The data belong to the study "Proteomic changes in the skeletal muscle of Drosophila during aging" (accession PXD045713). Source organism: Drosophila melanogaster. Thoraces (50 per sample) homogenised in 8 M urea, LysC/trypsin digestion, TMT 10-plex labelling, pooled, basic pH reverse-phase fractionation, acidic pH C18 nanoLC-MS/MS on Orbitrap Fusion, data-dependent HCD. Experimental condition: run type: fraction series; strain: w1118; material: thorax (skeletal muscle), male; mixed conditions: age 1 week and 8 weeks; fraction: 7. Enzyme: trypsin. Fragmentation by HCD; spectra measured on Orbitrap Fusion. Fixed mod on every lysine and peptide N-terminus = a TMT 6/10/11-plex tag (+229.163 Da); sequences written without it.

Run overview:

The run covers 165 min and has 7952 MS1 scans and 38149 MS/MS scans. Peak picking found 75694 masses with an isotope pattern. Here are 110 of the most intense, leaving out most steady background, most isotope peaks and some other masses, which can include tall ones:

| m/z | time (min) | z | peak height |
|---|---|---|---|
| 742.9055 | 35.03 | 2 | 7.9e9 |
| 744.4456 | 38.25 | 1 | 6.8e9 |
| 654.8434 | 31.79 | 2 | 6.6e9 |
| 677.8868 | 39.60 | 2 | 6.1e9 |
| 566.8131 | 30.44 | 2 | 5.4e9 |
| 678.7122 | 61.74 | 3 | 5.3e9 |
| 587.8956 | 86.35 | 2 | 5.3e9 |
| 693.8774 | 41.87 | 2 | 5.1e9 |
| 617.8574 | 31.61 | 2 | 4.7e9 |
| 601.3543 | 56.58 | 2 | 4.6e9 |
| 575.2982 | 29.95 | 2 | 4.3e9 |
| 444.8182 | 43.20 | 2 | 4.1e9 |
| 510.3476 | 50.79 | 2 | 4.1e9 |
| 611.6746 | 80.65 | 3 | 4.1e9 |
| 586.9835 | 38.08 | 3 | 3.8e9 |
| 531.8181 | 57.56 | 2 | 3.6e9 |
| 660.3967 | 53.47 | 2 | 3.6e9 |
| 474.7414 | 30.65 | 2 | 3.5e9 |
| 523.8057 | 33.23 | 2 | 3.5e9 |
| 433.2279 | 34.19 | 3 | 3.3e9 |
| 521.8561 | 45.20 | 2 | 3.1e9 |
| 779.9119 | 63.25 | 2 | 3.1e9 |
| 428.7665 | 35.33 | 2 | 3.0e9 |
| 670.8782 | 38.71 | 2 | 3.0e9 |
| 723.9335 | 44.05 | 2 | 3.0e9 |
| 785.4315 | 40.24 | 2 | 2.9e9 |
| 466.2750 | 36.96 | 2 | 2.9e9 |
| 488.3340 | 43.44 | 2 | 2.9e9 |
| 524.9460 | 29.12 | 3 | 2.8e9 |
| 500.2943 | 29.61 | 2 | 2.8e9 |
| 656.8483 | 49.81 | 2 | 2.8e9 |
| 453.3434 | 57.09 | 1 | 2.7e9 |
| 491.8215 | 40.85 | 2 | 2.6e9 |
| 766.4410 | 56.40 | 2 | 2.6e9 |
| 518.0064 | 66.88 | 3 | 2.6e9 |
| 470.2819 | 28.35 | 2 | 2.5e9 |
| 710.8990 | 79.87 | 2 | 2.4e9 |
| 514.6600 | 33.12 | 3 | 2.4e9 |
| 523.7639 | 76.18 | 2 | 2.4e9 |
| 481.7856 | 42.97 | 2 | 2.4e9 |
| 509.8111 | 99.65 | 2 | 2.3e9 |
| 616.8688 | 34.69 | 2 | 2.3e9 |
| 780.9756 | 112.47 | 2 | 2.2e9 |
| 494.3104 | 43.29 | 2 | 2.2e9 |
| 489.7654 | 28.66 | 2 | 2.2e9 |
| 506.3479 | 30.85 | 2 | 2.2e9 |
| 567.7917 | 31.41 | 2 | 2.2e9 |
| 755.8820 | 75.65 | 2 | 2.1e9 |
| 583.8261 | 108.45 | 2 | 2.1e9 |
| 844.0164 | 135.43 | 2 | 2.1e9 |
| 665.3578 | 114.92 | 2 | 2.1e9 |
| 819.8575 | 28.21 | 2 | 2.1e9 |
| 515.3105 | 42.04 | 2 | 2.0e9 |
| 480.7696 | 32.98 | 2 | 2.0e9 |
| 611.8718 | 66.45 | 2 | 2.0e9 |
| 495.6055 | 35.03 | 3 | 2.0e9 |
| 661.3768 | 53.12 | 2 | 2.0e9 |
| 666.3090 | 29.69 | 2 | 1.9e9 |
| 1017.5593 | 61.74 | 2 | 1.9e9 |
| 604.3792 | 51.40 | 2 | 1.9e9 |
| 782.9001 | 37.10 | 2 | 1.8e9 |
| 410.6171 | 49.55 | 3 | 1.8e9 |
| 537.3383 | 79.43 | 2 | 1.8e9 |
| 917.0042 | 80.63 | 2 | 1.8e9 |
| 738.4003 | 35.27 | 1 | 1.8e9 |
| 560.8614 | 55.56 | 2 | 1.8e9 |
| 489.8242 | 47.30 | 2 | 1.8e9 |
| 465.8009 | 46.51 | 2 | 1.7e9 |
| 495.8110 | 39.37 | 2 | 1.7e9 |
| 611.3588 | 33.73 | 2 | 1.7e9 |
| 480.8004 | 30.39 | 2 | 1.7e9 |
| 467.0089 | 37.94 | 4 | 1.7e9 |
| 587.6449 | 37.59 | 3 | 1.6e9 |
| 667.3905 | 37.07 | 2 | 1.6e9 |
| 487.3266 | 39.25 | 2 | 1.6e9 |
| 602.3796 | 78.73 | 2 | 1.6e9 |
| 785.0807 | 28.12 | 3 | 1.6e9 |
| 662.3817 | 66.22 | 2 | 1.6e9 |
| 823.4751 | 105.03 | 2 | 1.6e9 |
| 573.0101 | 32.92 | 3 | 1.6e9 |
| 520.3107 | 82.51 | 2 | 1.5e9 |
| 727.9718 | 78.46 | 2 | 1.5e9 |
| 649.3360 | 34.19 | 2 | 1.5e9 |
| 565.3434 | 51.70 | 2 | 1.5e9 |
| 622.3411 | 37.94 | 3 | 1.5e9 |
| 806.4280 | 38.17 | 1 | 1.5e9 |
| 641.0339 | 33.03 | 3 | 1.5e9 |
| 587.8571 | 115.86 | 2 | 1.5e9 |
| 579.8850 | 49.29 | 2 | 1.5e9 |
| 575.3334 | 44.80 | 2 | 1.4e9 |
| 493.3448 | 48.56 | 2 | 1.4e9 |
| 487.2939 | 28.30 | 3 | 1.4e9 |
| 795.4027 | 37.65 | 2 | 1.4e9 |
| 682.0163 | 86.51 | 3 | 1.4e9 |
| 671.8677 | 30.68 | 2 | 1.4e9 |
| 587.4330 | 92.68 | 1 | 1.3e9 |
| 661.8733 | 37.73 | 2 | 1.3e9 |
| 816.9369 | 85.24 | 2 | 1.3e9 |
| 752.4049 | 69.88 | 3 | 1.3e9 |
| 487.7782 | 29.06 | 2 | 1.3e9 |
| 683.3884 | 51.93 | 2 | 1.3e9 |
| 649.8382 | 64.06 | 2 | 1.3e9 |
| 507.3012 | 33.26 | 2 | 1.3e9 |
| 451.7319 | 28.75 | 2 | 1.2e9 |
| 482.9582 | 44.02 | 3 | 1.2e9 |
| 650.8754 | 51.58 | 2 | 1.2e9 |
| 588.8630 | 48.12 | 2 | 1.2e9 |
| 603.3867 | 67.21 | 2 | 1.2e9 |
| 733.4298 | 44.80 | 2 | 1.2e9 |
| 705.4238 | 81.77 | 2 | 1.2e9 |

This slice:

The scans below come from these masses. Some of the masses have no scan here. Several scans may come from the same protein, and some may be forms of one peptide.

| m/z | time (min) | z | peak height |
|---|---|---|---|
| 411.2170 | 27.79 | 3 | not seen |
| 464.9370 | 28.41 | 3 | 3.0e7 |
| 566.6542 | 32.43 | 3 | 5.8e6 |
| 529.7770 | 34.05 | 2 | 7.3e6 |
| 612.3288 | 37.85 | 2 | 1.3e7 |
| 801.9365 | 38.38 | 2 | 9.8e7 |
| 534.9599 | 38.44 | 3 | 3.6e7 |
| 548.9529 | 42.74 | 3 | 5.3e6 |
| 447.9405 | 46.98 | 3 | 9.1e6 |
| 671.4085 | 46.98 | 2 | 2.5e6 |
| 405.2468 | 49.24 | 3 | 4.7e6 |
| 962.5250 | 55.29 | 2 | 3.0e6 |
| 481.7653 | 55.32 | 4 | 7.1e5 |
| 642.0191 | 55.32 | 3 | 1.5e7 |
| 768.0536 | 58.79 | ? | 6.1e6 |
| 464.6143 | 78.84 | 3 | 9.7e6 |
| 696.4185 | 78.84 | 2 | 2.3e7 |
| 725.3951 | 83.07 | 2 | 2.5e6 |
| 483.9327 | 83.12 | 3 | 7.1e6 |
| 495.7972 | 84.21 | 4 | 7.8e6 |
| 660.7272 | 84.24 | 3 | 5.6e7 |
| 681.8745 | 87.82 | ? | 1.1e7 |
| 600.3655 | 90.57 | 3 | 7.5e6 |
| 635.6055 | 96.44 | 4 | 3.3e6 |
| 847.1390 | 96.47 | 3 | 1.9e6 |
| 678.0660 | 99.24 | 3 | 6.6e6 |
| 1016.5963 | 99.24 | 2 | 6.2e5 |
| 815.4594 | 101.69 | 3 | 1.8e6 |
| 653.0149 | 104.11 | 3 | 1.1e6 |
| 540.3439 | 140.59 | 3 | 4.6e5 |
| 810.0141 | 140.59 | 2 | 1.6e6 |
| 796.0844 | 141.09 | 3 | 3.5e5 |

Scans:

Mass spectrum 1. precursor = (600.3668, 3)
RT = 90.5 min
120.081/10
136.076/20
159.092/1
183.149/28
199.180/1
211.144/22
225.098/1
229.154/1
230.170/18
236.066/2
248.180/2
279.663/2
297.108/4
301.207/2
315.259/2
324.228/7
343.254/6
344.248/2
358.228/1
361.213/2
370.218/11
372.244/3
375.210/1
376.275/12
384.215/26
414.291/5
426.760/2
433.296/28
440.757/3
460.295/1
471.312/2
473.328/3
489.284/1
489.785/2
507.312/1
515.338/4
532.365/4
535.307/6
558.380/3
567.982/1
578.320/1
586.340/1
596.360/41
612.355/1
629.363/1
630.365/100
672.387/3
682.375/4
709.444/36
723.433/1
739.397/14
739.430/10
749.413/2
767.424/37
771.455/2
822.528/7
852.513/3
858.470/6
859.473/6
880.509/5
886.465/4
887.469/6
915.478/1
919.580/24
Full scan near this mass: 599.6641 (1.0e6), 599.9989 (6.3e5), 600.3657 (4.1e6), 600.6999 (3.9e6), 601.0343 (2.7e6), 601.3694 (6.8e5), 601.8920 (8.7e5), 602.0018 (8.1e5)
Assigned peaks: 376.275 = y1 +K; 433.296 = y2 +G; 596.360 = y3 +Y; 709.444 = y4 +L; 822.528 = y5 +I; 919.580 = y6 +P; 460.295 = y6 2+; 343.254 = b1 +L; 414.291 = b2 +A; 515.338 = b3 +T; 630.365 = b4 +D; 767.424 = b5 +H; 384.215 = b5 2+; 880.509 = b6 +I; 440.757 = b6 2+; 489.284 = b7 2+ +P; 612.355 = b4-H2O; 749.413 = b5-H2O; 375.210 = b5-H2O 2+; 315.259 = a1; 739.430 = a5; 852.513 = a6; 183.149 = int(IP-CO); 211.144 = int(IP); 324.228 = int(IPI); 136.076 = Y immonium; 230.170 = intact tag
Proposed peptide: LATDHIPILYGK
How sure: confident, 99%
Not ruled out: none in contention
Protein: glutamine--fructose-6-phosphate transaminase (isomerizing) (Gfat1, Q9Y093)

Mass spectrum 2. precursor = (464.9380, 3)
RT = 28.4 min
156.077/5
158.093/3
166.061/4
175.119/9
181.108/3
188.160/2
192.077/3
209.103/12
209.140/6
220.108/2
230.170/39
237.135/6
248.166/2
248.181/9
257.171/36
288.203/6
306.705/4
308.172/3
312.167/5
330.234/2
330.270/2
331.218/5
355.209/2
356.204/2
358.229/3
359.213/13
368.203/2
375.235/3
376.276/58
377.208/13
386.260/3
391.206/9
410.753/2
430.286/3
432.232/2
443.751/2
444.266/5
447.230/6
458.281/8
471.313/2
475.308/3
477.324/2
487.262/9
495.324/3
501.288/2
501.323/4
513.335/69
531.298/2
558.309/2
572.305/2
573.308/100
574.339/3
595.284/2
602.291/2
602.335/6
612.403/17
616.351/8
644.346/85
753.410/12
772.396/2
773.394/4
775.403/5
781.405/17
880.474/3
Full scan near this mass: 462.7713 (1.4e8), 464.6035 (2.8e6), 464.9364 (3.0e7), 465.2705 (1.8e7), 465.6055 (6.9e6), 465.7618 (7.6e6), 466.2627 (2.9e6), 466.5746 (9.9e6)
Assigned peaks: 376.276 = y1 +K; 513.335 = y2 +H; 257.171 = y2 2+; 612.403 = y3 +V; 306.705 = y3 2+; 375.235 = y4 2+ +H; 410.753 = y5 2+ +A; 359.213 = b1 +E; 458.281 = b2 +V; 573.308 = b3 +D; 644.346 = b4 +A; 781.405 = b5 +H; 391.206 = b5 2+; 880.474 = b6 +V; 495.324 = y2-H2O; 331.218 = a1; 430.286 = a2; 616.351 = a4; 753.410 = a5; 181.108 = int(AH-CO); 209.103 = int(AH); 209.140 = int(HV-CO); 237.135 = int(HV); 308.172 = int(AHV); 230.170 = intact tag
Proposed peptide: EVDAHVHK
How sure: confident, 98%
Not ruled out: none in contention
Protein: E3 SUMO-protein ligase RanBP2 (Nup358, A0A0B4K7J2)

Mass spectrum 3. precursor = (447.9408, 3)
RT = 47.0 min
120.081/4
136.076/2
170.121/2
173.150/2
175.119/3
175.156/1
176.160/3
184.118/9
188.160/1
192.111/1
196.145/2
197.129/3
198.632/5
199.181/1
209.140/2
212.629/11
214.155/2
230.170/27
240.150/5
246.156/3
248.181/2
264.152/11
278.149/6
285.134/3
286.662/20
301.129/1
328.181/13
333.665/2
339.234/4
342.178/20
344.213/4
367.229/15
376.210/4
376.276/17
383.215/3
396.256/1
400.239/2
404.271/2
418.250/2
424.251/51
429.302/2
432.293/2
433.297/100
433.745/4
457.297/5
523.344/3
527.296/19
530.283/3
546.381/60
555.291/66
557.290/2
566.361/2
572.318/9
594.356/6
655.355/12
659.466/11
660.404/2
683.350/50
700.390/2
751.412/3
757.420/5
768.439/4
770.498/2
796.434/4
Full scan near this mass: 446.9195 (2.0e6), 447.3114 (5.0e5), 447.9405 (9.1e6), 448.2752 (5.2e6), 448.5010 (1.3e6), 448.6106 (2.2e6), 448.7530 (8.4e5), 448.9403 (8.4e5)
Assigned peaks: 376.276 = y1 +K; 433.297 = y2 +G; 546.381 = y3 +L; 659.466 = y4 +I; 367.229 = b1 +H; 184.118 = b1 2+; 424.251 = b2 +G; 212.629 = b2 2+; 555.291 = b3 +M; 278.149 = b3 2+; 683.350 = b4 +Q; 342.178 = b4 2+; 796.434 = b5 +I; 770.498 = y5-NH3; 333.665 = b4-NH3 2+; 339.234 = a1; 396.256 = a2; 527.296 = a3; 655.355 = a4; 768.439 = a5; 230.170 = intact tag
Proposed peptide: HGMQILGK
How sure: confident, 99%
Not ruled out: none in contention
Protein: LP18708p (nocte, Q9W2U7)

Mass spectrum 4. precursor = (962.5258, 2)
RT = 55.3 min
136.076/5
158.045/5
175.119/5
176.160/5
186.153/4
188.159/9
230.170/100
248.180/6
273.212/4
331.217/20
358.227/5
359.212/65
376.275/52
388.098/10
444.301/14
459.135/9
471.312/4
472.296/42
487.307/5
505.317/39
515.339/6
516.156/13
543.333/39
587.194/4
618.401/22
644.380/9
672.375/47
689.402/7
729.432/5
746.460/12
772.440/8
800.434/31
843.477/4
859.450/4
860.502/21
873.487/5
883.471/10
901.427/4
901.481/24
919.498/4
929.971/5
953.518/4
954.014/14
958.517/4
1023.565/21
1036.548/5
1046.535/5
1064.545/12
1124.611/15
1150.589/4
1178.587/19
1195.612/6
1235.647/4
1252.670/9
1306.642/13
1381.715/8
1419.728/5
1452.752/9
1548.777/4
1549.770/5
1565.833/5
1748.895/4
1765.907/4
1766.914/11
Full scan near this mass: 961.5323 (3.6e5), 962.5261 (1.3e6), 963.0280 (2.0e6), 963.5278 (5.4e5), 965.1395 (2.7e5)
Assigned peaks: 376.275 = y1 +K; 505.317 = y2 +E; 618.401 = y3 +I; 746.460 = y4 +Q; 860.502 = y5 +N; 1023.565 = y6 +Y; 1124.611 = y7 +T; 1252.670 = y8 +Q; 1381.715 = y9 +E; 1452.752 = y10 +A; 1565.833 = y11 +L; 359.212 = b1 +E; 472.296 = b2 +L; 543.333 = b3 +A; 672.375 = b4 +E; 800.434 = b5 +Q; 901.481 = b6 +T; 1064.545 = b7 +Y; 1178.587 = b8 +N; 1306.642 = b9 +Q; 1419.728 = b10 +I; 1548.777 = b11 +E; 487.307 = y2-H2O; 729.432 = y4-NH3; 843.477 = y5-NH3; 1235.647 = y8-NH3; 883.471 = b6-H2O; 1046.535 = b7-H2O; 331.217 = a1; 444.301 = a2; 515.339 = a3; 644.380 = a4; 772.440 = a5; 873.487 = a6; 1036.548 = a7; 1150.589 = a8; 953.518 = precursor-H2O 2+; 954.014 = precursor-NH3 2+; 136.076 = Y immonium; 230.170 = intact tag; 1549.770 = b11 13C
Proposed peptide: ELAEQTYNQIEK
How sure: confident, 99%
Not ruled out: none in contention
Protein: ATP-dependent RNA helicase Ddx1 (Ddx1, Q9VNV3)

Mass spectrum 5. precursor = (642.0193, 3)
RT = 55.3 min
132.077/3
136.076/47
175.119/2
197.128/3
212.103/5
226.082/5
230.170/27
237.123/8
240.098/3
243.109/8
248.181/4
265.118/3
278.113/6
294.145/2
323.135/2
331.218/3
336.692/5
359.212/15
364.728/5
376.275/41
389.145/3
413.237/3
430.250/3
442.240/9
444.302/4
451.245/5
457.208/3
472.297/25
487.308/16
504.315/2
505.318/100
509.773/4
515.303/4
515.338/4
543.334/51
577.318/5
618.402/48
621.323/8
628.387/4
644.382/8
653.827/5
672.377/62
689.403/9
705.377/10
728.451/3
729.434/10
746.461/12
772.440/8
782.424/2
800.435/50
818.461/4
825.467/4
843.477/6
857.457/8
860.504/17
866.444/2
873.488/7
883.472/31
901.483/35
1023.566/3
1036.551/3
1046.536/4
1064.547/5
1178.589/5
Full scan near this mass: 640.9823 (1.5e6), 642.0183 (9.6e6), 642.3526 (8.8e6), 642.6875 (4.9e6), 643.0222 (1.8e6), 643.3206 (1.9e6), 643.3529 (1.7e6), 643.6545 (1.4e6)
Same neutral mass as scan 4, in a different charge state and at about the same time. Recurring here: that scan's b7, b8, y1, y2, y3, y4, y5 and y6.
Assigned peaks: 376.275 = y1 +K; 505.318 = y2 +E; 618.402 = y3 +I; 746.461 = y4 +Q; 860.504 = y5 +N; 1023.566 = y6 +Y; 359.212 = b1 +E; 472.297 = b2 +L; 543.334 = b3 +A; 672.377 = b4 +E; 800.435 = b5 +Q; 901.483 = b6 +T; 1064.547 = b7 +Y; 1178.589 = b8 +N; 487.308 = y2-H2O; 728.451 = y4-H2O; 729.434 = y4-NH3; 364.728 = y4-H2O 2+; 843.477 = y5-NH3; 782.424 = b5-H2O; 883.472 = b6-H2O; 1046.536 = b7-H2O; 331.218 = a1; 444.302 = a2; 515.338 = a3; 644.382 = a4; 772.440 = a5; 873.488 = a6; 1036.551 = a7; 237.123 = int(TY-CO); 243.109 = int(NQ); 265.118 = int(TY); 278.113 = int(YN); 136.076 = Y immonium; 230.170 = intact tag
Proposed peptide: ELAEQTYNQIEK
How sure: confident, 99%
Not ruled out: none in contention
Protein: ATP-dependent RNA helicase Ddx1 (Ddx1, Q9VNV3)

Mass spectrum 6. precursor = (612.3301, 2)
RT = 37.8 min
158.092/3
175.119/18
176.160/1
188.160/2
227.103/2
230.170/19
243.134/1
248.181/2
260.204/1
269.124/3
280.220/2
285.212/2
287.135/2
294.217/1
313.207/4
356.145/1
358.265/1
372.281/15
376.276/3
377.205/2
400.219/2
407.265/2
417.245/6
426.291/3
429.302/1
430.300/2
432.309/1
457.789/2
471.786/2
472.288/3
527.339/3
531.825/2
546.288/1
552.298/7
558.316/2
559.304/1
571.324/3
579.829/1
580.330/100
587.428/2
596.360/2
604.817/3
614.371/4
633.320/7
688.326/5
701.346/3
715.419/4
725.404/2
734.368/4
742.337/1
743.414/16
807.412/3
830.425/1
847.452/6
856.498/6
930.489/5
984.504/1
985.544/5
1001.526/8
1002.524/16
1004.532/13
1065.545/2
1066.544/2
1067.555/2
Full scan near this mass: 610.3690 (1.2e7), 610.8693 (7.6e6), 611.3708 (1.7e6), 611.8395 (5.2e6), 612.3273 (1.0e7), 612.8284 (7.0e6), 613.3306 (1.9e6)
Assigned peaks: 175.119 = y1 +R; 417.245 = y3 +LE; 546.288 = y4 +E; 633.320 = y5 +S; 734.368 = y6 +T; 847.452 = y7 +I; 377.205 = b1 +M[+15.9949]; 807.412 = b5; 158.092 = y1-NH3; 287.135 = y2-NH3; 400.219 = y3-NH3; 830.425 = y7-NH3; 426.291 = b2-CH4SO; 527.339 = b3-CH4SO; 614.371 = b4-CH4SO; 743.414 = b5-CH4SO; 856.498 = b6-CH4SO; 985.544 = b7-CH4SO; 580.330 = precursor-CH4SO 2+; 230.170 = intact tag
Proposed peptide: M[+15.9949]ITSELER
How sure: confident, 99%
Not ruled out: none in contention
Protein: Glutamate decarboxylase (Gad1, P20228)

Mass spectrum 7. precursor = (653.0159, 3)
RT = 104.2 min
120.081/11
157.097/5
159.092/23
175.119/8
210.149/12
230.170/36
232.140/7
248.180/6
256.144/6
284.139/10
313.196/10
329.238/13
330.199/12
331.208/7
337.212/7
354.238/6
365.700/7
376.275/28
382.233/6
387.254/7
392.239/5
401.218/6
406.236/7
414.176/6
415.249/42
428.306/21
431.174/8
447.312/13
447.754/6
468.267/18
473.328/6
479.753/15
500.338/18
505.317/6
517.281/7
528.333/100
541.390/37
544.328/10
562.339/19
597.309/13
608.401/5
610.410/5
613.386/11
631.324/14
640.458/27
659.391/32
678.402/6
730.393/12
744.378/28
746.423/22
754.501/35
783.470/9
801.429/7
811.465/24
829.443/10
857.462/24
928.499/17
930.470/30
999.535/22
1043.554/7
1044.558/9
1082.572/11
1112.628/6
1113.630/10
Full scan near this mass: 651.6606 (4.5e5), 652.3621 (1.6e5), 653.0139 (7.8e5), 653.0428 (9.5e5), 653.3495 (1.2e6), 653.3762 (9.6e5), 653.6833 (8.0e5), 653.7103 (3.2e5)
Assigned peaks: 175.119 = y1 +R; 232.140 = y2 +G; 331.208 = y3 +V; 468.267 = y4 +H; 597.309 = y5 +E; 744.378 = y6 +F; 857.462 = y7 +L; 928.499 = y8 +A; 999.535 = y9 +A; 415.249 = b2 +GQ; 528.333 = b3 +L; 811.465 = b5 +PW; 313.196 = y3-H2O; 1082.572 = b8-H2O; 387.254 = a2; 500.338 = a3; 783.470 = a5; 414.176 = int(FEH); 431.174 = int(PWM[+15.9949]); 120.081 = F immonium; 159.092 = W immonium; 230.170 = intact tag
Proposed peptide: GQLPWM[+15.9949]AALFEHVGR
How sure: confident, 99%
Not ruled out: none in contention
Protein: CG9649 protein (CG9649, A4V9W2)

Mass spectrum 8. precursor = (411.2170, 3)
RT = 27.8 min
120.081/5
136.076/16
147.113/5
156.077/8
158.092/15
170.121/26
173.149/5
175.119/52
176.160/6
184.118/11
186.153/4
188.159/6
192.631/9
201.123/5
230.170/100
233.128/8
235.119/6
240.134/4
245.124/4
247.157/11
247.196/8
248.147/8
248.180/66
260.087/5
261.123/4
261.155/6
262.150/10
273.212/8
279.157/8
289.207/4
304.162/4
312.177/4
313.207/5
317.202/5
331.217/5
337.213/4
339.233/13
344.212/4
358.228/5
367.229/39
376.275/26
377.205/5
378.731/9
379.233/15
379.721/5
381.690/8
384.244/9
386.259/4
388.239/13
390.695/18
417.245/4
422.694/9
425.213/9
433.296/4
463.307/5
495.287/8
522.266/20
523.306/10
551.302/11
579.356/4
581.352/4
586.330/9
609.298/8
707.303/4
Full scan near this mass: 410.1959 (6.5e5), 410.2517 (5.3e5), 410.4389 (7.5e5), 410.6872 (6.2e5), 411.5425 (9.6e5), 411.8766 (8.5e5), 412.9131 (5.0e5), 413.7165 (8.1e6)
Assigned peaks: 175.119 = y1 +R; 262.150 = y2 +S; 425.213 = y3 +Y; 522.266 = y4 +P; 609.298 = y5 +S; 367.229 = b1 +H; 184.118 = b1 2+; 495.287 = b2 +Q; 248.147 = b2 2+; 312.177 = b3 2+ +Q; 158.092 = y1-NH3; 245.124 = y2-NH3; 339.233 = a1; 136.076 = Y immonium; 230.170 = intact tag
Proposed peptide: HQQSPYSR
How sure: probable, 90%
Not ruled out: none in contention

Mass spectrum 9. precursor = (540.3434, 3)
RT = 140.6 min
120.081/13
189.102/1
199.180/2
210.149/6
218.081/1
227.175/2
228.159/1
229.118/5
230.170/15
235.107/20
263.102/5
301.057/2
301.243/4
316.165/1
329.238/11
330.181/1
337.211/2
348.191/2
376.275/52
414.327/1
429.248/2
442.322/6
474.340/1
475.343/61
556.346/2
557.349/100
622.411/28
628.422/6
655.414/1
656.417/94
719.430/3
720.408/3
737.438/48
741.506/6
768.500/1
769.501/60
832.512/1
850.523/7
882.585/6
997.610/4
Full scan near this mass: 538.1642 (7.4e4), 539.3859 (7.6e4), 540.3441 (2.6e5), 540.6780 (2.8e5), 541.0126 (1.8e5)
Assigned peaks: 376.275 = y1 +K; 475.343 = y2 +V; 622.411 = y3 +F; 737.438 = y4 +D; 850.523 = y5 +L; 329.238 = b1 +V; 442.322 = b2 +I; 557.349 = b3 +D; 656.417 = b4 +V; 769.501 = b5 +L; 882.585 = b6 +L; 997.610 = b7 +D; 719.430 = y4-H2O; 720.408 = y4-NH3; 832.512 = y5-H2O; 301.243 = a1; 414.327 = a2; 628.422 = a4; 741.506 = a5; 199.180 = int(LL-CO); 227.175 = int(LL); 229.118 = int(ID); 235.107 = int(DF-CO); 263.102 = int(DF); 120.081 = F immonium; 230.170 = intact tag
Proposed peptide: VIDVLLDFVK
How sure: confident, 99%
Not ruled out: none in contention
Protein: Glutamate decarboxylase (Gad1, P20228)

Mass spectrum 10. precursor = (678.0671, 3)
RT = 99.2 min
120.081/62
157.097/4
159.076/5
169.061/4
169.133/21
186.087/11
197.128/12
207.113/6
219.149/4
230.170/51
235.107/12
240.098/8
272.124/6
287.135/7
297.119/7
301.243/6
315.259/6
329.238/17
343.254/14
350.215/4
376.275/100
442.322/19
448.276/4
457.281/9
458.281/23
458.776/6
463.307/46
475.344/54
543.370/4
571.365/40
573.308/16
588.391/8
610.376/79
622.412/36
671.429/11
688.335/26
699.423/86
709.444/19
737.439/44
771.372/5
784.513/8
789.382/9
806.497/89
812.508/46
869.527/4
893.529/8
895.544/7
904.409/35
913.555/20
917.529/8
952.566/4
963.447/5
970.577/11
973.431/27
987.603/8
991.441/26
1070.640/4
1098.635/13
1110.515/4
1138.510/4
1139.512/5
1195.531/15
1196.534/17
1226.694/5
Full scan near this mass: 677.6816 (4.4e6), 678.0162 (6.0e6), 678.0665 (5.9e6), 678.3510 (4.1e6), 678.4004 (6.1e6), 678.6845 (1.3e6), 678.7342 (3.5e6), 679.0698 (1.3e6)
Assigned peaks: 376.275 = y1 +K; 463.307 = y2 +S; 610.376 = y3 +F; 709.444 = y4 +V; 806.497 = y5 +P; 329.238 = b1 +V; 442.322 = b2 +L; 571.365 = b3 +E; 699.423 = b4 +Q; 812.508 = b5 +L; 913.555 = b6 +T; 970.577 = b7 +G; 1098.635 = b8 +Q; 1226.694 = b9 +Q; 917.529 = y6-NH3; 458.776 = y6-H2O 2+; 895.544 = b6-H2O; 952.566 = b7-H2O; 301.243 = a1; 543.370 = a3; 671.429 = a4; 784.513 = a5; 1070.640 = a8; 159.076 = int(TG); 169.133 = int(PV-CO); 186.087 = int(GQ); 197.128 = int(PV); 207.113 = int(FS-CO); 235.107 = int(FS); 287.135 = int(TGQ); 120.081 = F immonium; 230.170 = intact tag
Proposed peptide: VLEQLTGQQPVFSK
How sure: confident, 99%
Not ruled out: none in contention
Protein: Large ribosomal subunit protein uL5 (RpL11, P46222)
Probable co-eluting peptide: IDDDTDSFGVDFVK, charge 3, m/z 677.68; its peaks: 458.281 = b2; 475.344 = y2; 573.308 = b3; 622.412 = y3; 688.335 = b4; 737.439 = y4; 789.382 = b5; 893.529 = y6; 904.409 = b6; 991.441 = b7; 1138.510 = b8; 1195.531 = b9

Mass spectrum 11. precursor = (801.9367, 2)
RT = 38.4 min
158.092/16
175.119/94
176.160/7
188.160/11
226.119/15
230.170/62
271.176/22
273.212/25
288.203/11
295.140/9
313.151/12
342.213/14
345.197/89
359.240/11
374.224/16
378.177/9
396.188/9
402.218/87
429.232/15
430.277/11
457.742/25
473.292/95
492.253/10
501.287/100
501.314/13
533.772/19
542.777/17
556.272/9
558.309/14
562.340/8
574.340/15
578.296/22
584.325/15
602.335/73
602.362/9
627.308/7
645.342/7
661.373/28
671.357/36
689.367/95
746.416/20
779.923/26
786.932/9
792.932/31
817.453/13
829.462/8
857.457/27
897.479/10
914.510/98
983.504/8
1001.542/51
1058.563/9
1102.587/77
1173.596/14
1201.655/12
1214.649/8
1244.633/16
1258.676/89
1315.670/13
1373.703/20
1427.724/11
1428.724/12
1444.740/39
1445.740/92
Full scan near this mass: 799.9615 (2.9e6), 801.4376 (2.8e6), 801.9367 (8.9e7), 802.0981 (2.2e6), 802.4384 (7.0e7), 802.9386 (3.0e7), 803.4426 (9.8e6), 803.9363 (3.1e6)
Assigned peaks: 175.119 = y1 +R; 288.203 = y2 +L; 359.240 = y3 +A; 430.277 = y4 +A; 501.314 = y5 +A; 602.362 = y6 +T; 746.416 = y8 +GS; 817.453 = y9 +A; 914.510 = y10 +P; 1001.542 = y11 +S; 1102.587 = y12 +T; 1201.655 = y13 +V; 1258.676 = y14 +G; 345.197 = b1 +D; 402.218 = b2 +G; 501.287 = b3 +V; 602.335 = b4 +T; 689.367 = b5 +S; 857.457 = b7 +PA; 1173.596 = b11; 1244.633 = b12 +A; 1315.670 = b13 +A; 158.092 = y1-NH3; 271.176 = y2-NH3; 342.213 = y3-NH3; 897.479 = y10-NH3; 584.325 = b4-H2O; 671.357 = b5-H2O; 983.504 = b9-H2O; 374.224 = a2; 473.292 = a3; 574.340 = a4; 661.373 = a5; 829.462 = a7; 792.932 = precursor-H2O 2+; 226.119 = int(PAG); 313.151 = int(SPAG); 230.170 = intact tag
Proposed peptide: DGVTSPAGSTAAALR
How sure: confident, 99%
Not ruled out: none in contention
Protein: Pyrroline-5-carboxylate reductase (P5cr-2, Q9VEJ3)

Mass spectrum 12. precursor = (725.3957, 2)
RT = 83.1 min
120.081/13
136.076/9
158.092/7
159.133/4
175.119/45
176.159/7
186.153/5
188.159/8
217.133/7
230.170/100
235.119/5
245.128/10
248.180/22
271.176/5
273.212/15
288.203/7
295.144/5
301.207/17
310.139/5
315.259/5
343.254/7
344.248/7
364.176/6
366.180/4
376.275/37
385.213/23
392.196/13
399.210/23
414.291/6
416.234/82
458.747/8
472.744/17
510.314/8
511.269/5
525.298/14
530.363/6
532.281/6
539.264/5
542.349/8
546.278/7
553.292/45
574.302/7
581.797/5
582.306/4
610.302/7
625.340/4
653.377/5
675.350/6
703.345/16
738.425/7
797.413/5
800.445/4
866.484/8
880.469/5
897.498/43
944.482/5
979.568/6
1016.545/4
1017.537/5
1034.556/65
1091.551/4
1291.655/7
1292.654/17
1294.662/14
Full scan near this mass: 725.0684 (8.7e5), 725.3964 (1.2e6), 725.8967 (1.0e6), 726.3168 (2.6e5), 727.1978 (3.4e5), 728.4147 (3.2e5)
Assigned peaks: 175.119 = y1 +R; 288.203 = y2 +I; 653.377 = y5 +FFA; 800.445 = y6 +F; 897.498 = y7 +P; 1034.556 = y8 +H; 301.207 = b1 +A; 416.234 = b2 +D; 553.292 = b3 +H; 797.413 = b5 +PF; 399.210 = b5 2+; 944.482 = b6 +F; 472.744 = b6 2+; 1091.551 = b7 +F; 546.278 = b7 2+; 581.797 = b8 2+ +A; 158.092 = y1-NH3; 271.176 = y2-NH3; 880.469 = y7-NH3; 1017.537 = y8-NH3; 273.212 = a1; 525.298 = a3; 217.133 = int(PF-CO); 235.119 = int(HP); 245.128 = int(PF); 295.144 = int(FF); 366.180 = int(FFA); 392.196 = int(PFF); 539.264 = int(PFFF); 610.302 = int(PFFFA); 120.081 = F immonium; 230.170 = intact tag
Proposed peptide: ADHPFFFAIR
How sure: confident, 99%
Not ruled out: none in contention
Protein: MIP05602p (Spn31A, Q9VL44)

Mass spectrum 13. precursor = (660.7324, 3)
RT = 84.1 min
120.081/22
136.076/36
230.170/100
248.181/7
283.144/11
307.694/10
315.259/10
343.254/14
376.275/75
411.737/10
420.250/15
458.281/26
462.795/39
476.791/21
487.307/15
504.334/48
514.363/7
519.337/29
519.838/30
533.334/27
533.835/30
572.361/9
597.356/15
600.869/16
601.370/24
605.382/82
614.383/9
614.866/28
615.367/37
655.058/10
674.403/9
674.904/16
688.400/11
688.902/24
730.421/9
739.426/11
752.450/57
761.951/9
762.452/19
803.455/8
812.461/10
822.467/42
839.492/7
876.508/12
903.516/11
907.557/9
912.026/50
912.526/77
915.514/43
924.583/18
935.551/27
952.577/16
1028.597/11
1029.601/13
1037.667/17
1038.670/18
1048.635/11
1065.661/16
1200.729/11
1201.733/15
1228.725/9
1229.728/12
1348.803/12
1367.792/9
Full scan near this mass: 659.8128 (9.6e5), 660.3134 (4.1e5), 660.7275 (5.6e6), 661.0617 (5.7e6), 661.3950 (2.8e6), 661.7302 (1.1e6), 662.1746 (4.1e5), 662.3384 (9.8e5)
Assigned peaks: 376.275 = y1 +K; 504.334 = y2 +Q; 605.382 = y3 +T; 752.450 = y4 +F; 915.514 = y5 +Y; 1028.597 = y6 +I; 761.951 = y11 2+; 343.254 = b1 +I; 458.281 = b2 +D; 614.383 = b3 +R; 307.694 = b3 2+; 839.492 = b6 +PAG; 420.250 = b6 2+; 952.577 = b7 +I; 476.791 = b7 2+; 1065.661 = b8 +I; 533.334 = b8 2+; 1228.725 = b9 +Y; 614.866 = b9 2+; 688.400 = b10 2+ +F; 487.307 = y2-NH3; 597.356 = b3-NH3; 822.467 = b6-NH3; 411.737 = b6-NH3 2+; 935.551 = b7-NH3; 1048.635 = b8-NH3; 315.259 = a1; 924.583 = a7; 1037.667 = a8; 1200.729 = a9; 655.058 = precursor-NH3 3+; 120.081 = F immonium; 136.076 = Y immonium; 230.170 = intact tag; 533.835 = b8 2+ 13C; 615.367 = b9 2+ 13C; 1029.601 = y6 13C; 1038.670 = a8 13C; 1201.733 = a9 13C; 1229.728 = b9 13C
Proposed peptide: IDRPAGIIYFTQK
How sure: probable, 90%
Not ruled out: none in contention
Protein: GH11341p (Rpn5, Q9V3Z4)

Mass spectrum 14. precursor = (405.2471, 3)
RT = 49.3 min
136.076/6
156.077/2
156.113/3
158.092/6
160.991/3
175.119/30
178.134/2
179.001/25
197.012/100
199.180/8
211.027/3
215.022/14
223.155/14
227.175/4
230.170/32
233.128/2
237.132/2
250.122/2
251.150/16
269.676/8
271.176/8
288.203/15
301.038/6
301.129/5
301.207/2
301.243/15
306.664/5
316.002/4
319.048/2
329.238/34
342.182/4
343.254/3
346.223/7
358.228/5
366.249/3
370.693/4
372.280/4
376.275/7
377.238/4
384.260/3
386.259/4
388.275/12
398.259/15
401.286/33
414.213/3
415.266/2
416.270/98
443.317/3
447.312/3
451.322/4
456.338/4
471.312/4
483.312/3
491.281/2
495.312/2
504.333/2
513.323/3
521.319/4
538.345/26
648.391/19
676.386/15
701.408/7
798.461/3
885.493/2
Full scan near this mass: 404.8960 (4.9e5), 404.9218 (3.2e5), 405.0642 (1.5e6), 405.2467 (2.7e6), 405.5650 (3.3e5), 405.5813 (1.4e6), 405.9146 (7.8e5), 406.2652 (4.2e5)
Assigned peaks: 175.119 = y1 +R; 288.203 = y2 +L; 401.286 = y3 +L; 538.345 = y4 +H; 269.676 = y4 2+; 701.408 = y5 +Y; 798.461 = y6 +P; 885.493 = y7 +S; 329.238 = b1 +V; 416.270 = b2 +S; 513.323 = b3 +P; 676.386 = b4 +Y; 158.092 = y1-NH3; 271.176 = y2-NH3; 384.260 = y3-NH3; 521.319 = y4-NH3; 398.259 = b2-H2O; 495.312 = b3-H2O; 301.243 = a1; 388.275 = a2; 648.391 = a4; 199.180 = int(LL-CO); 223.155 = int(HL-CO); 227.175 = int(LL); 251.150 = int(HL); 301.129 = int(YH); 414.213 = int(YHL); 136.076 = Y immonium; 230.170 = intact tag
Proposed peptide: VSPYHLLR
How sure: confident, 99%
Not ruled out: none in contention
Protein: RE28319p (FipoQ, Q8IGU5)

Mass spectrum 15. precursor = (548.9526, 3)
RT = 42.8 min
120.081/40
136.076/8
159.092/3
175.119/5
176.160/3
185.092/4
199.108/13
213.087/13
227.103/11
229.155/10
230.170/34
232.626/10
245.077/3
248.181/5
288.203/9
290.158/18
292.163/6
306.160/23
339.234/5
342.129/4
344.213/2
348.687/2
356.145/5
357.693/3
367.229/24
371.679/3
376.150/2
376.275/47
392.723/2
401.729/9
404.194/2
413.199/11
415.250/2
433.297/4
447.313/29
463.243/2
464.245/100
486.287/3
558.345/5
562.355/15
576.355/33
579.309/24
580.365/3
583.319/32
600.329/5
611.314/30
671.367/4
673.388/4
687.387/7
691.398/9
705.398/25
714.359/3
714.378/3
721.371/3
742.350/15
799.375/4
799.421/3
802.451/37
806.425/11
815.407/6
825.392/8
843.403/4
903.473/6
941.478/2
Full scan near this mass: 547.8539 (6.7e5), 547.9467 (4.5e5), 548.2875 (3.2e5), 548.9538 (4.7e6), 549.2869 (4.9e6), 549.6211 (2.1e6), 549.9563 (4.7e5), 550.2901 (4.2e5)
Assigned peaks: 376.275 = y1 +K; 562.355 = y2 +W; 691.398 = y3 +E; 806.425 = y4 +D; 903.473 = y5 +P; 367.229 = b1 +H; 579.309 = b3 +PD; 290.158 = b3 2+; 673.388 = y3-H2O; 339.234 = a1; 342.129 = int(PDE); 376.150 = int(PDY); 136.076 = Y immonium; 159.092 = W immonium; 230.170 = intact tag
Proposed peptide: HPDYPDEWK
How sure: probable, 95%
Not ruled out: none in contention
Protein: Uncharacterized protein CG7065 (CG7065, Q7YZA2)

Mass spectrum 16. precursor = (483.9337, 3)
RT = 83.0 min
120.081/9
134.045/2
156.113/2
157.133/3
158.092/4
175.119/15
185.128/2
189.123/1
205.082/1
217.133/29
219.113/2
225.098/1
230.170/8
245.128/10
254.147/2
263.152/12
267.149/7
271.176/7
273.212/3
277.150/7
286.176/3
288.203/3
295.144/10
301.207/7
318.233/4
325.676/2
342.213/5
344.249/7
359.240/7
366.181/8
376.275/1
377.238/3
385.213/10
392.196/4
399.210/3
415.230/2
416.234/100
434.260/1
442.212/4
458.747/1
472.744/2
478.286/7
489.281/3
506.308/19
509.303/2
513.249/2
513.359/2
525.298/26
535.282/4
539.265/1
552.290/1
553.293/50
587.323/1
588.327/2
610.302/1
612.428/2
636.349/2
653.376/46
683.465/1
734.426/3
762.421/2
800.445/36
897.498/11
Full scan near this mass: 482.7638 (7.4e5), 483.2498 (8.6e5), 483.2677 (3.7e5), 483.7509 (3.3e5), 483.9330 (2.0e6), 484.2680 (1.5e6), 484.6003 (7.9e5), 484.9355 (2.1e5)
The same neutral mass as scan 12, at another charge and at about the same time. The peaks in common include that scan's b3, b5 2+, b6 2+, y1, y2, y5, y6 and y7.
Assigned peaks: 175.119 = y1 +R; 288.203 = y2 +I; 359.240 = y3 +A; 506.308 = y4 +F; 653.376 = y5 +F; 800.445 = y6 +F; 897.498 = y7 +P; 301.207 = b1 +A; 416.234 = b2 +D; 553.293 = b3 +H; 277.150 = b3 2+; 325.676 = b4 2+ +P; 399.210 = b5 2+ +F; 472.744 = b6 2+ +F; 158.092 = y1-NH3; 271.176 = y2-NH3; 342.213 = y3-NH3; 489.281 = y4-NH3; 636.349 = y5-NH3; 535.282 = b3-H2O; 273.212 = a1; 525.298 = a3; 157.133 = int(AI-CO); 185.128 = int(AI); 217.133 = int(PF-CO); 219.113 = int(FA); 245.128 = int(PF); 267.149 = int(FF-CO); 295.144 = int(FF); 366.181 = int(FFA); 392.196 = int(PFF); 442.212 = int(FFF); 513.249 = int(FFFA); 539.265 = int(PFFF); 610.302 = int(PFFFA); 120.081 = F immonium; 230.170 = intact tag
Proposed peptide: ADHPFFFAIR
How sure: confident, 99%
Not ruled out: none in contention
Protein: MIP05602p (Spn31A, Q9VL44)

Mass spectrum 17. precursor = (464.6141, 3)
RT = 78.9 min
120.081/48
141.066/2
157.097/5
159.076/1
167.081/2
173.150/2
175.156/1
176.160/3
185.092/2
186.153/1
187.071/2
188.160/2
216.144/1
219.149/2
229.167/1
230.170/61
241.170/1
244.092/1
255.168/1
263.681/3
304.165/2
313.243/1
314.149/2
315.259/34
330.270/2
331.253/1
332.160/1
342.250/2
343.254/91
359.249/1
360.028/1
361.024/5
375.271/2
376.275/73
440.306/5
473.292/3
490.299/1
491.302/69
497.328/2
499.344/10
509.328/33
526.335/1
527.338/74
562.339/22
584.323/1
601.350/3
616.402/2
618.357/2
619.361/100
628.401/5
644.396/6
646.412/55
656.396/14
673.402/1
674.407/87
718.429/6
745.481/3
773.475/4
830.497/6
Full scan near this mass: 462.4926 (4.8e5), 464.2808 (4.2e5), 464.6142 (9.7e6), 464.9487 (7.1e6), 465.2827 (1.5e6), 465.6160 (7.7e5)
Assigned peaks: 376.275 = y1 +K; 491.302 = y2 +D; 562.339 = y3 +A; 619.361 = y4 +G; 718.429 = y5 +V; 343.254 = b1 +I; 440.306 = b2 +P; 527.338 = b3 +S; 674.407 = b4 +F; 773.475 = b5 +V; 830.497 = b6 +G; 359.249 = y1-NH3; 473.292 = y2-H2O; 601.350 = y4-H2O; 509.328 = b3-H2O; 656.396 = b4-H2O; 315.259 = a1; 499.344 = a3; 646.412 = a4; 745.481 = a5; 157.097 = int(VG); 159.076 = int(AD-CO); 167.081 = int(PS-H2O); 185.092 = int(PS); 187.071 = int(AD); 244.092 = int(GAD); 304.165 = int(FVG); 314.149 = int(PSF-H2O); 332.160 = int(PSF); 120.081 = F immonium; 230.170 = intact tag
Proposed peptide: IPSFVGADK
How sure: confident, 99%
Not ruled out: none in contention
Protein: LD30155p (lost, Q9VN21)

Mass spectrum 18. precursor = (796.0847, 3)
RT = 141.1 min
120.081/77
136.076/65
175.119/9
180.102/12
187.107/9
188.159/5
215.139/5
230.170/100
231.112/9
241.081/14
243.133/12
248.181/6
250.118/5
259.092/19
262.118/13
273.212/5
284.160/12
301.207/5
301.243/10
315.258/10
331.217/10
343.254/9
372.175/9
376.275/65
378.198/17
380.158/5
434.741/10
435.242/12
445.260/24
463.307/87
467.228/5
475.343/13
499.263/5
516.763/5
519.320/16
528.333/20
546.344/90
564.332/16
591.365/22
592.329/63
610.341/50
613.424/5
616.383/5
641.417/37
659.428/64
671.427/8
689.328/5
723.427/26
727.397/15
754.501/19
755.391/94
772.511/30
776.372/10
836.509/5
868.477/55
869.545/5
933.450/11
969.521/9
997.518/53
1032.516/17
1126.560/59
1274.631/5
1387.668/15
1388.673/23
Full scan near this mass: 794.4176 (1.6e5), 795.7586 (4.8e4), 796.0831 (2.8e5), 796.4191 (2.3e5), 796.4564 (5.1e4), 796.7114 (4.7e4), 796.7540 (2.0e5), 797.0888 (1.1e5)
Assigned peaks: 376.275 = y1 +K; 463.307 = y2 +S; 610.341 = y3 +M[+15.9949]; 723.427 = y4 +I; 836.509 = y5 +L; 331.217 = b1 +T; 445.260 = b2 +N; 592.329 = b3 +F; 755.391 = b4 +Y; 868.477 = b5 +L; 997.518 = b6 +E; 1126.560 = b7 +E; 1387.668 = b9 +FN; 546.344 = y3-CH4SO; 659.428 = y4-CH4SO; 772.511 = y5-CH4SO; 564.332 = a3; 727.397 = a4; 969.521 = a6; 215.139 = int(LE-CO); 241.081 = int(EE-H2O); 243.133 = int(LE); 259.092 = int(EE); 262.118 = int(NF); 372.175 = int(LEE); 120.081 = F immonium; 136.076 = Y immonium; 230.170 = intact tag; 1388.673 = b9 13C
Proposed peptide: TNFYLEEFNYLIM[+15.9949]SK
How sure: confident, 99%
Not ruled out: none in contention
Protein: LD23292p (Mcr, Q9VLT3)

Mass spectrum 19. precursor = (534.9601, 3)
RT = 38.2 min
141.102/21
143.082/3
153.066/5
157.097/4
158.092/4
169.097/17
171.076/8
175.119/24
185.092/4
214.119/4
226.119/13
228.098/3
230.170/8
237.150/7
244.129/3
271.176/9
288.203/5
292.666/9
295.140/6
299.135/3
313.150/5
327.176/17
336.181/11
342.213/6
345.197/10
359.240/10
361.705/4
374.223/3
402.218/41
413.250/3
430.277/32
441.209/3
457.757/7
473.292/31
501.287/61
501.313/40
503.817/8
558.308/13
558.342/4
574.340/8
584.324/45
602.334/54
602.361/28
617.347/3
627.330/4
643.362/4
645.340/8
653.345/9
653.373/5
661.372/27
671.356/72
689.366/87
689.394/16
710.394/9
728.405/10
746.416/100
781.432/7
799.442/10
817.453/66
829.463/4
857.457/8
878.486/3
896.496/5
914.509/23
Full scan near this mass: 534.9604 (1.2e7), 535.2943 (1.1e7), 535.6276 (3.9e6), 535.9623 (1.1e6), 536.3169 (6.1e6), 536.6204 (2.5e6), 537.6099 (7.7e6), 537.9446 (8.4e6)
Same neutral mass as scan 11, in a different charge state and at about the same time. Recurring here: scan 11's y2, y3, y4, y5, y6, y8, y9 and y10.
Assigned peaks: 175.119 = y1 +R; 288.203 = y2 +L; 359.240 = y3 +A; 430.277 = y4 +A; 501.313 = y5 +A; 602.361 = y6 +T; 689.394 = y7 +S; 746.416 = y8 +G; 817.453 = y9 +A; 914.509 = y10 +P; 457.757 = y10 2+; 345.197 = b1 +D; 402.218 = b2 +G; 501.287 = b3 +V; 602.334 = b4 +T; 689.366 = b5 +S; 857.457 = b7 +PA; 158.092 = y1-NH3; 271.176 = y2-NH3; 342.213 = y3-NH3; 413.250 = y4-NH3; 728.405 = y8-H2O; 799.442 = y9-H2O; 896.496 = y10-H2O; 584.324 = b4-H2O; 671.356 = b5-H2O; 374.223 = a2; 473.292 = a3; 574.340 = a4; 661.372 = a5; 829.463 = a7; 141.102 = int(PA-CO); 143.082 = int(AA); 157.097 = int(GV); 169.097 = int(PA); 185.092 = int(SP); 214.119 = int(AAA); 226.119 = int(PAG); 244.129 = int(TAA); 313.150 = int(SPAG); 230.170 = intact tag
Proposed peptide: DGVTSPAGSTAAALR
How sure: confident, 99%
Not ruled out: none in contention
Protein: Pyrroline-5-carboxylate reductase (P5cr-2, Q9VEJ3)

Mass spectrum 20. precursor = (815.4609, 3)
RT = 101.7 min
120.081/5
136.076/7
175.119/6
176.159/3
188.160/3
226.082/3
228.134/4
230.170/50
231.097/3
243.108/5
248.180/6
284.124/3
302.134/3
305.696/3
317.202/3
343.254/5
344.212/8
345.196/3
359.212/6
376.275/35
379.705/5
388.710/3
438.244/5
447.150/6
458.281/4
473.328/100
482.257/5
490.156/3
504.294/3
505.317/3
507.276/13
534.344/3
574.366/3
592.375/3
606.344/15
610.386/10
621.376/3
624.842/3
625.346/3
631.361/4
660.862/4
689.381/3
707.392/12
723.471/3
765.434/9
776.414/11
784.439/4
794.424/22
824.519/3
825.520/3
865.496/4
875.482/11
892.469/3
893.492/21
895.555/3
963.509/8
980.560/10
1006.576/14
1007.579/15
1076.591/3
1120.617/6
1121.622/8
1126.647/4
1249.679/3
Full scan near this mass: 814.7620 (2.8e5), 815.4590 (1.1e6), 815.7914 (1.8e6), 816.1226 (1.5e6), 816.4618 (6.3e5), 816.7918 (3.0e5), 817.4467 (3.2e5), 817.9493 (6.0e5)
Assigned peaks: 376.275 = y1 +K; 473.328 = y2 +P; 610.386 = y3 +H; 305.696 = y3 2+; 723.471 = y4 +L; 824.519 = y5 +T; 895.555 = y6 +A; 344.212 = b1 +N; 507.276 = b2 +Y; 606.344 = b3 +V; 707.392 = b4 +T; 794.424 = b5 +S; 893.492 = b6 +V; 1006.576 = b7 +I; 1120.617 = b8 +N; 592.375 = y3-H2O; 1007.579 = y7-NH3; 504.294 = y7-NH3 2+; 689.381 = b4-H2O; 776.414 = b5-H2O; 875.482 = b6-H2O; 865.496 = a6; 228.134 = int(IN); 231.097 = int(TE); 243.108 = int(NQ); 284.124 = int(ATE-H2O); 302.134 = int(ATE); 136.076 = Y immonium; 230.170 = intact tag; 825.520 = y5 13C; 1121.622 = b8 13C
Proposed peptide: NYVTSVINQATEATLHPK
How sure: probable, 90%
Not ruled out: none in contention
Protein: Conserved oligomeric Golgi complex subunit 3 (Cog3, Q961G1)

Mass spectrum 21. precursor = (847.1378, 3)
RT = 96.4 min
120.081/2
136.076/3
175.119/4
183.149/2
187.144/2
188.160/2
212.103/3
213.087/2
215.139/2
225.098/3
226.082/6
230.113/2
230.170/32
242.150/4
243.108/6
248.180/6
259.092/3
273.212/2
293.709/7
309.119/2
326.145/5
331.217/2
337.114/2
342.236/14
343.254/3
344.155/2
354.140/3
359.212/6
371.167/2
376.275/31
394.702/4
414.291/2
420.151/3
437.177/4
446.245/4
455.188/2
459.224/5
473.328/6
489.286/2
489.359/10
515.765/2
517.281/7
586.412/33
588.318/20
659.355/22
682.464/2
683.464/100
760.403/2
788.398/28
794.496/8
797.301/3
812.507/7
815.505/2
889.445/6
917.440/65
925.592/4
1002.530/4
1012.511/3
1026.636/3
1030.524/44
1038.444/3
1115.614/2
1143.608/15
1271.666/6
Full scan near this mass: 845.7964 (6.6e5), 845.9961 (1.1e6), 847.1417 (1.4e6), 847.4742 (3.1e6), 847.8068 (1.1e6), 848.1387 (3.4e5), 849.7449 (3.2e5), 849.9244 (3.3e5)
Assigned peaks: 376.275 = y1 +K; 489.359 = y2 +L; 586.412 = y3 +P; 293.709 = y3 2+; 683.464 = y4 +P; 342.236 = y4 2+; 812.507 = y5 +E; 925.592 = y6 +L; 1026.636 = y7 +T; 359.212 = b1 +E; 446.245 = b2 +S; 517.281 = b3 +A; 588.318 = b4 +A; 659.355 = b5 +A; 788.398 = b6 +E; 917.440 = b7 +E; 1030.524 = b8 +L; 1143.608 = b9 +I; 1271.666 = b10 +Q; 794.496 = y5-H2O; 1012.511 = b8-H2O; 331.217 = a1; 489.286 = a3; 760.403 = a6; 889.445 = a7; 1002.530 = a8; 1115.614 = a9; 187.144 = int(TL-CO); 212.103 = int(QT-H2O); 215.139 = int(TL); 230.113 = int(QT); 242.150 = int(IQ); 243.108 = int(QN); 259.092 = int(EE); 326.145 = int(NQT-H2O); 344.155 = int(NQT); 371.167 = int(QNQ); 230.170 = intact tag
Proposed peptide: ESAAAEELIQNQTLEPPLK
How sure: confident, 99%
Not ruled out: none in contention
Protein: Lon protease homolog, mitochondrial (Lon, Q7KUT2)

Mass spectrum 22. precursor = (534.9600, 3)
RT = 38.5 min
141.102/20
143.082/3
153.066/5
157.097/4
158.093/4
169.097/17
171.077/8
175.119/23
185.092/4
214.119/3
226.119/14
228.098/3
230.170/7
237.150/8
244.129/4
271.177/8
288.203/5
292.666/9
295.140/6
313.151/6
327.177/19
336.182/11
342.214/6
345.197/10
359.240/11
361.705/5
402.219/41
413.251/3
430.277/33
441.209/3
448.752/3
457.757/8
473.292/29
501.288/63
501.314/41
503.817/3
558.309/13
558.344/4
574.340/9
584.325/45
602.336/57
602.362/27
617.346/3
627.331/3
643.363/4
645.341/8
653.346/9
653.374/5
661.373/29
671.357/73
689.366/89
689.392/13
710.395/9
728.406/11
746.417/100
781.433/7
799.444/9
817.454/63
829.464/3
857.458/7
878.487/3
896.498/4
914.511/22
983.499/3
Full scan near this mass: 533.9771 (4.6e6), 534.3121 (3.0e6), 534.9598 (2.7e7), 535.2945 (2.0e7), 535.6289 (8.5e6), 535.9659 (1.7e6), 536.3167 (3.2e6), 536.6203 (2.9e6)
The same precursor as scan 19 and at about the same time. The peaks in common include that scan's y4, y5, y6, y7, y8, y9, y10 and y10 2+.
Assigned peaks: 175.119 = y1 +R; 288.203 = y2 +L; 359.240 = y3 +A; 430.277 = y4 +A; 501.314 = y5 +A; 602.362 = y6 +T; 689.392 = y7 +S; 746.417 = y8 +G; 817.454 = y9 +A; 914.511 = y10 +P; 457.757 = y10 2+; 345.197 = b1 +D; 402.219 = b2 +G; 501.288 = b3 +V; 602.336 = b4 +T; 689.366 = b5 +S; 857.458 = b7 +PA; 158.093 = y1-NH3; 271.177 = y2-NH3; 342.214 = y3-NH3; 413.251 = y4-NH3; 728.406 = y8-H2O; 799.444 = y9-H2O; 896.498 = y10-H2O; 448.752 = y10-H2O 2+; 584.325 = b4-H2O; 671.357 = b5-H2O; 983.499 = b9-H2O; 473.292 = a3; 574.340 = a4; 661.373 = a5; 829.464 = a7; 141.102 = int(PA-CO); 143.082 = int(AA); 157.097 = int(GV); 169.097 = int(PA); 185.092 = int(SP); 214.119 = int(AAA); 226.119 = int(PAG); 244.129 = int(TAA); 313.151 = int(SPAG); 230.170 = intact tag
Proposed peptide: DGVTSPAGSTAAALR
How sure: confident, 99%
Not ruled out: none in contention
Protein: Pyrroline-5-carboxylate reductase (P5cr-2, Q9VEJ3)

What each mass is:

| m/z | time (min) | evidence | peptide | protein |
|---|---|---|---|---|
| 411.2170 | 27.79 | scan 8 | HQQSPYSR | - |
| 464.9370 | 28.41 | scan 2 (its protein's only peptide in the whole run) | EVDAHVHK | Nup358 (rests on one peptide) |
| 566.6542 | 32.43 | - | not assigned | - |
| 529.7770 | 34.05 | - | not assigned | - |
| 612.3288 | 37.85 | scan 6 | M[+15.9949]ITSELER | Gad1 |
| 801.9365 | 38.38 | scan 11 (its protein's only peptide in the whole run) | DGVTSPAGSTAAALR | P5cr-2 (rests on one peptide) |
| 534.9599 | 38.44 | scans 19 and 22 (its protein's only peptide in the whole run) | DGVTSPAGSTAAALR | P5cr-2 (rests on one peptide) |
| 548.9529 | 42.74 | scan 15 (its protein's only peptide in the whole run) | HPDYPDEWK | CG7065 (rests on one peptide) |
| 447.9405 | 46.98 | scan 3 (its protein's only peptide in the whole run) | HGMQILGK | nocte (rests on one peptide) |
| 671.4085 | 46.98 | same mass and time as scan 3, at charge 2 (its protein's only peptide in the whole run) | HGMQILGK | nocte (rests on one peptide) |
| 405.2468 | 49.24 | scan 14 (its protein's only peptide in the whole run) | VSPYHLLR | FipoQ (rests on one peptide) |
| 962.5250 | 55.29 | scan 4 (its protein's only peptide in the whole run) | ELAEQTYNQIEK | Ddx1 (rests on one peptide) |
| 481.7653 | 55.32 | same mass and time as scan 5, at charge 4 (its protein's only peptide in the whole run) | ELAEQTYNQIEK | Ddx1 (rests on one peptide) |
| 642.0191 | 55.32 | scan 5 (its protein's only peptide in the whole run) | ELAEQTYNQIEK | Ddx1 (rests on one peptide) |
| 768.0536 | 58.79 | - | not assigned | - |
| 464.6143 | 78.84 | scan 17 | IPSFVGADK | lost |
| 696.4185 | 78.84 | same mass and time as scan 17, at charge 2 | IPSFVGADK | lost |
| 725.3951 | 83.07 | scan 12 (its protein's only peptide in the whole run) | ADHPFFFAIR | Spn31A (rests on one peptide) |
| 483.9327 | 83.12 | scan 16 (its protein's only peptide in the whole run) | ADHPFFFAIR | Spn31A (rests on one peptide) |
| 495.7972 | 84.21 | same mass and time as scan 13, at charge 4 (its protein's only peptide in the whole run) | IDRPAGIIYFTQK | Rpn5 (rests on one peptide) |
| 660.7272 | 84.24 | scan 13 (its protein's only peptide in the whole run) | IDRPAGIIYFTQK | Rpn5 (rests on one peptide) |
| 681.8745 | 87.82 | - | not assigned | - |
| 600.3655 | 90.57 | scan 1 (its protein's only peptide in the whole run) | LATDHIPILYGK | Gfat1 (rests on one peptide) |
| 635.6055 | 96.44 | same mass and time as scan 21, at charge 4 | ESAAAEELIQNQTLEPPLK | Lon |
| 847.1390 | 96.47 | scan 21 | ESAAAEELIQNQTLEPPLK | Lon |
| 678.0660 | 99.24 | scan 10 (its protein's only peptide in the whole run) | VLEQLTGQQPVFSK | RpL11 (rests on one peptide) |
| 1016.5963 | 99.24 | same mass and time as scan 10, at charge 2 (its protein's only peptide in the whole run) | VLEQLTGQQPVFSK | RpL11 (rests on one peptide) |
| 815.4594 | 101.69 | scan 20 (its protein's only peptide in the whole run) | NYVTSVINQATEATLHPK | Cog3 (rests on one peptide) |
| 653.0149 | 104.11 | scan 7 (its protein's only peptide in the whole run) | GQLPWM[+15.9949]AALFEHVGR | CG9649 protein (A4V9W2) (rests on one peptide) |
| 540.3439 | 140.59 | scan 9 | VIDVLLDFVK | Gad1 |
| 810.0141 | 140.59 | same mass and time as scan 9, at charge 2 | VIDVLLDFVK | Gad1 |
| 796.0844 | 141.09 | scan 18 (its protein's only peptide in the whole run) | TNFYLEEFNYLIM[+15.9949]SK | Mcr (rests on one peptide) |

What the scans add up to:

- Scans 6 and 9: 2 peptides of Glutamate decarboxylase (Gad1, P20228). These scans cover residues 40-49 and 235-242 of its 510 residues.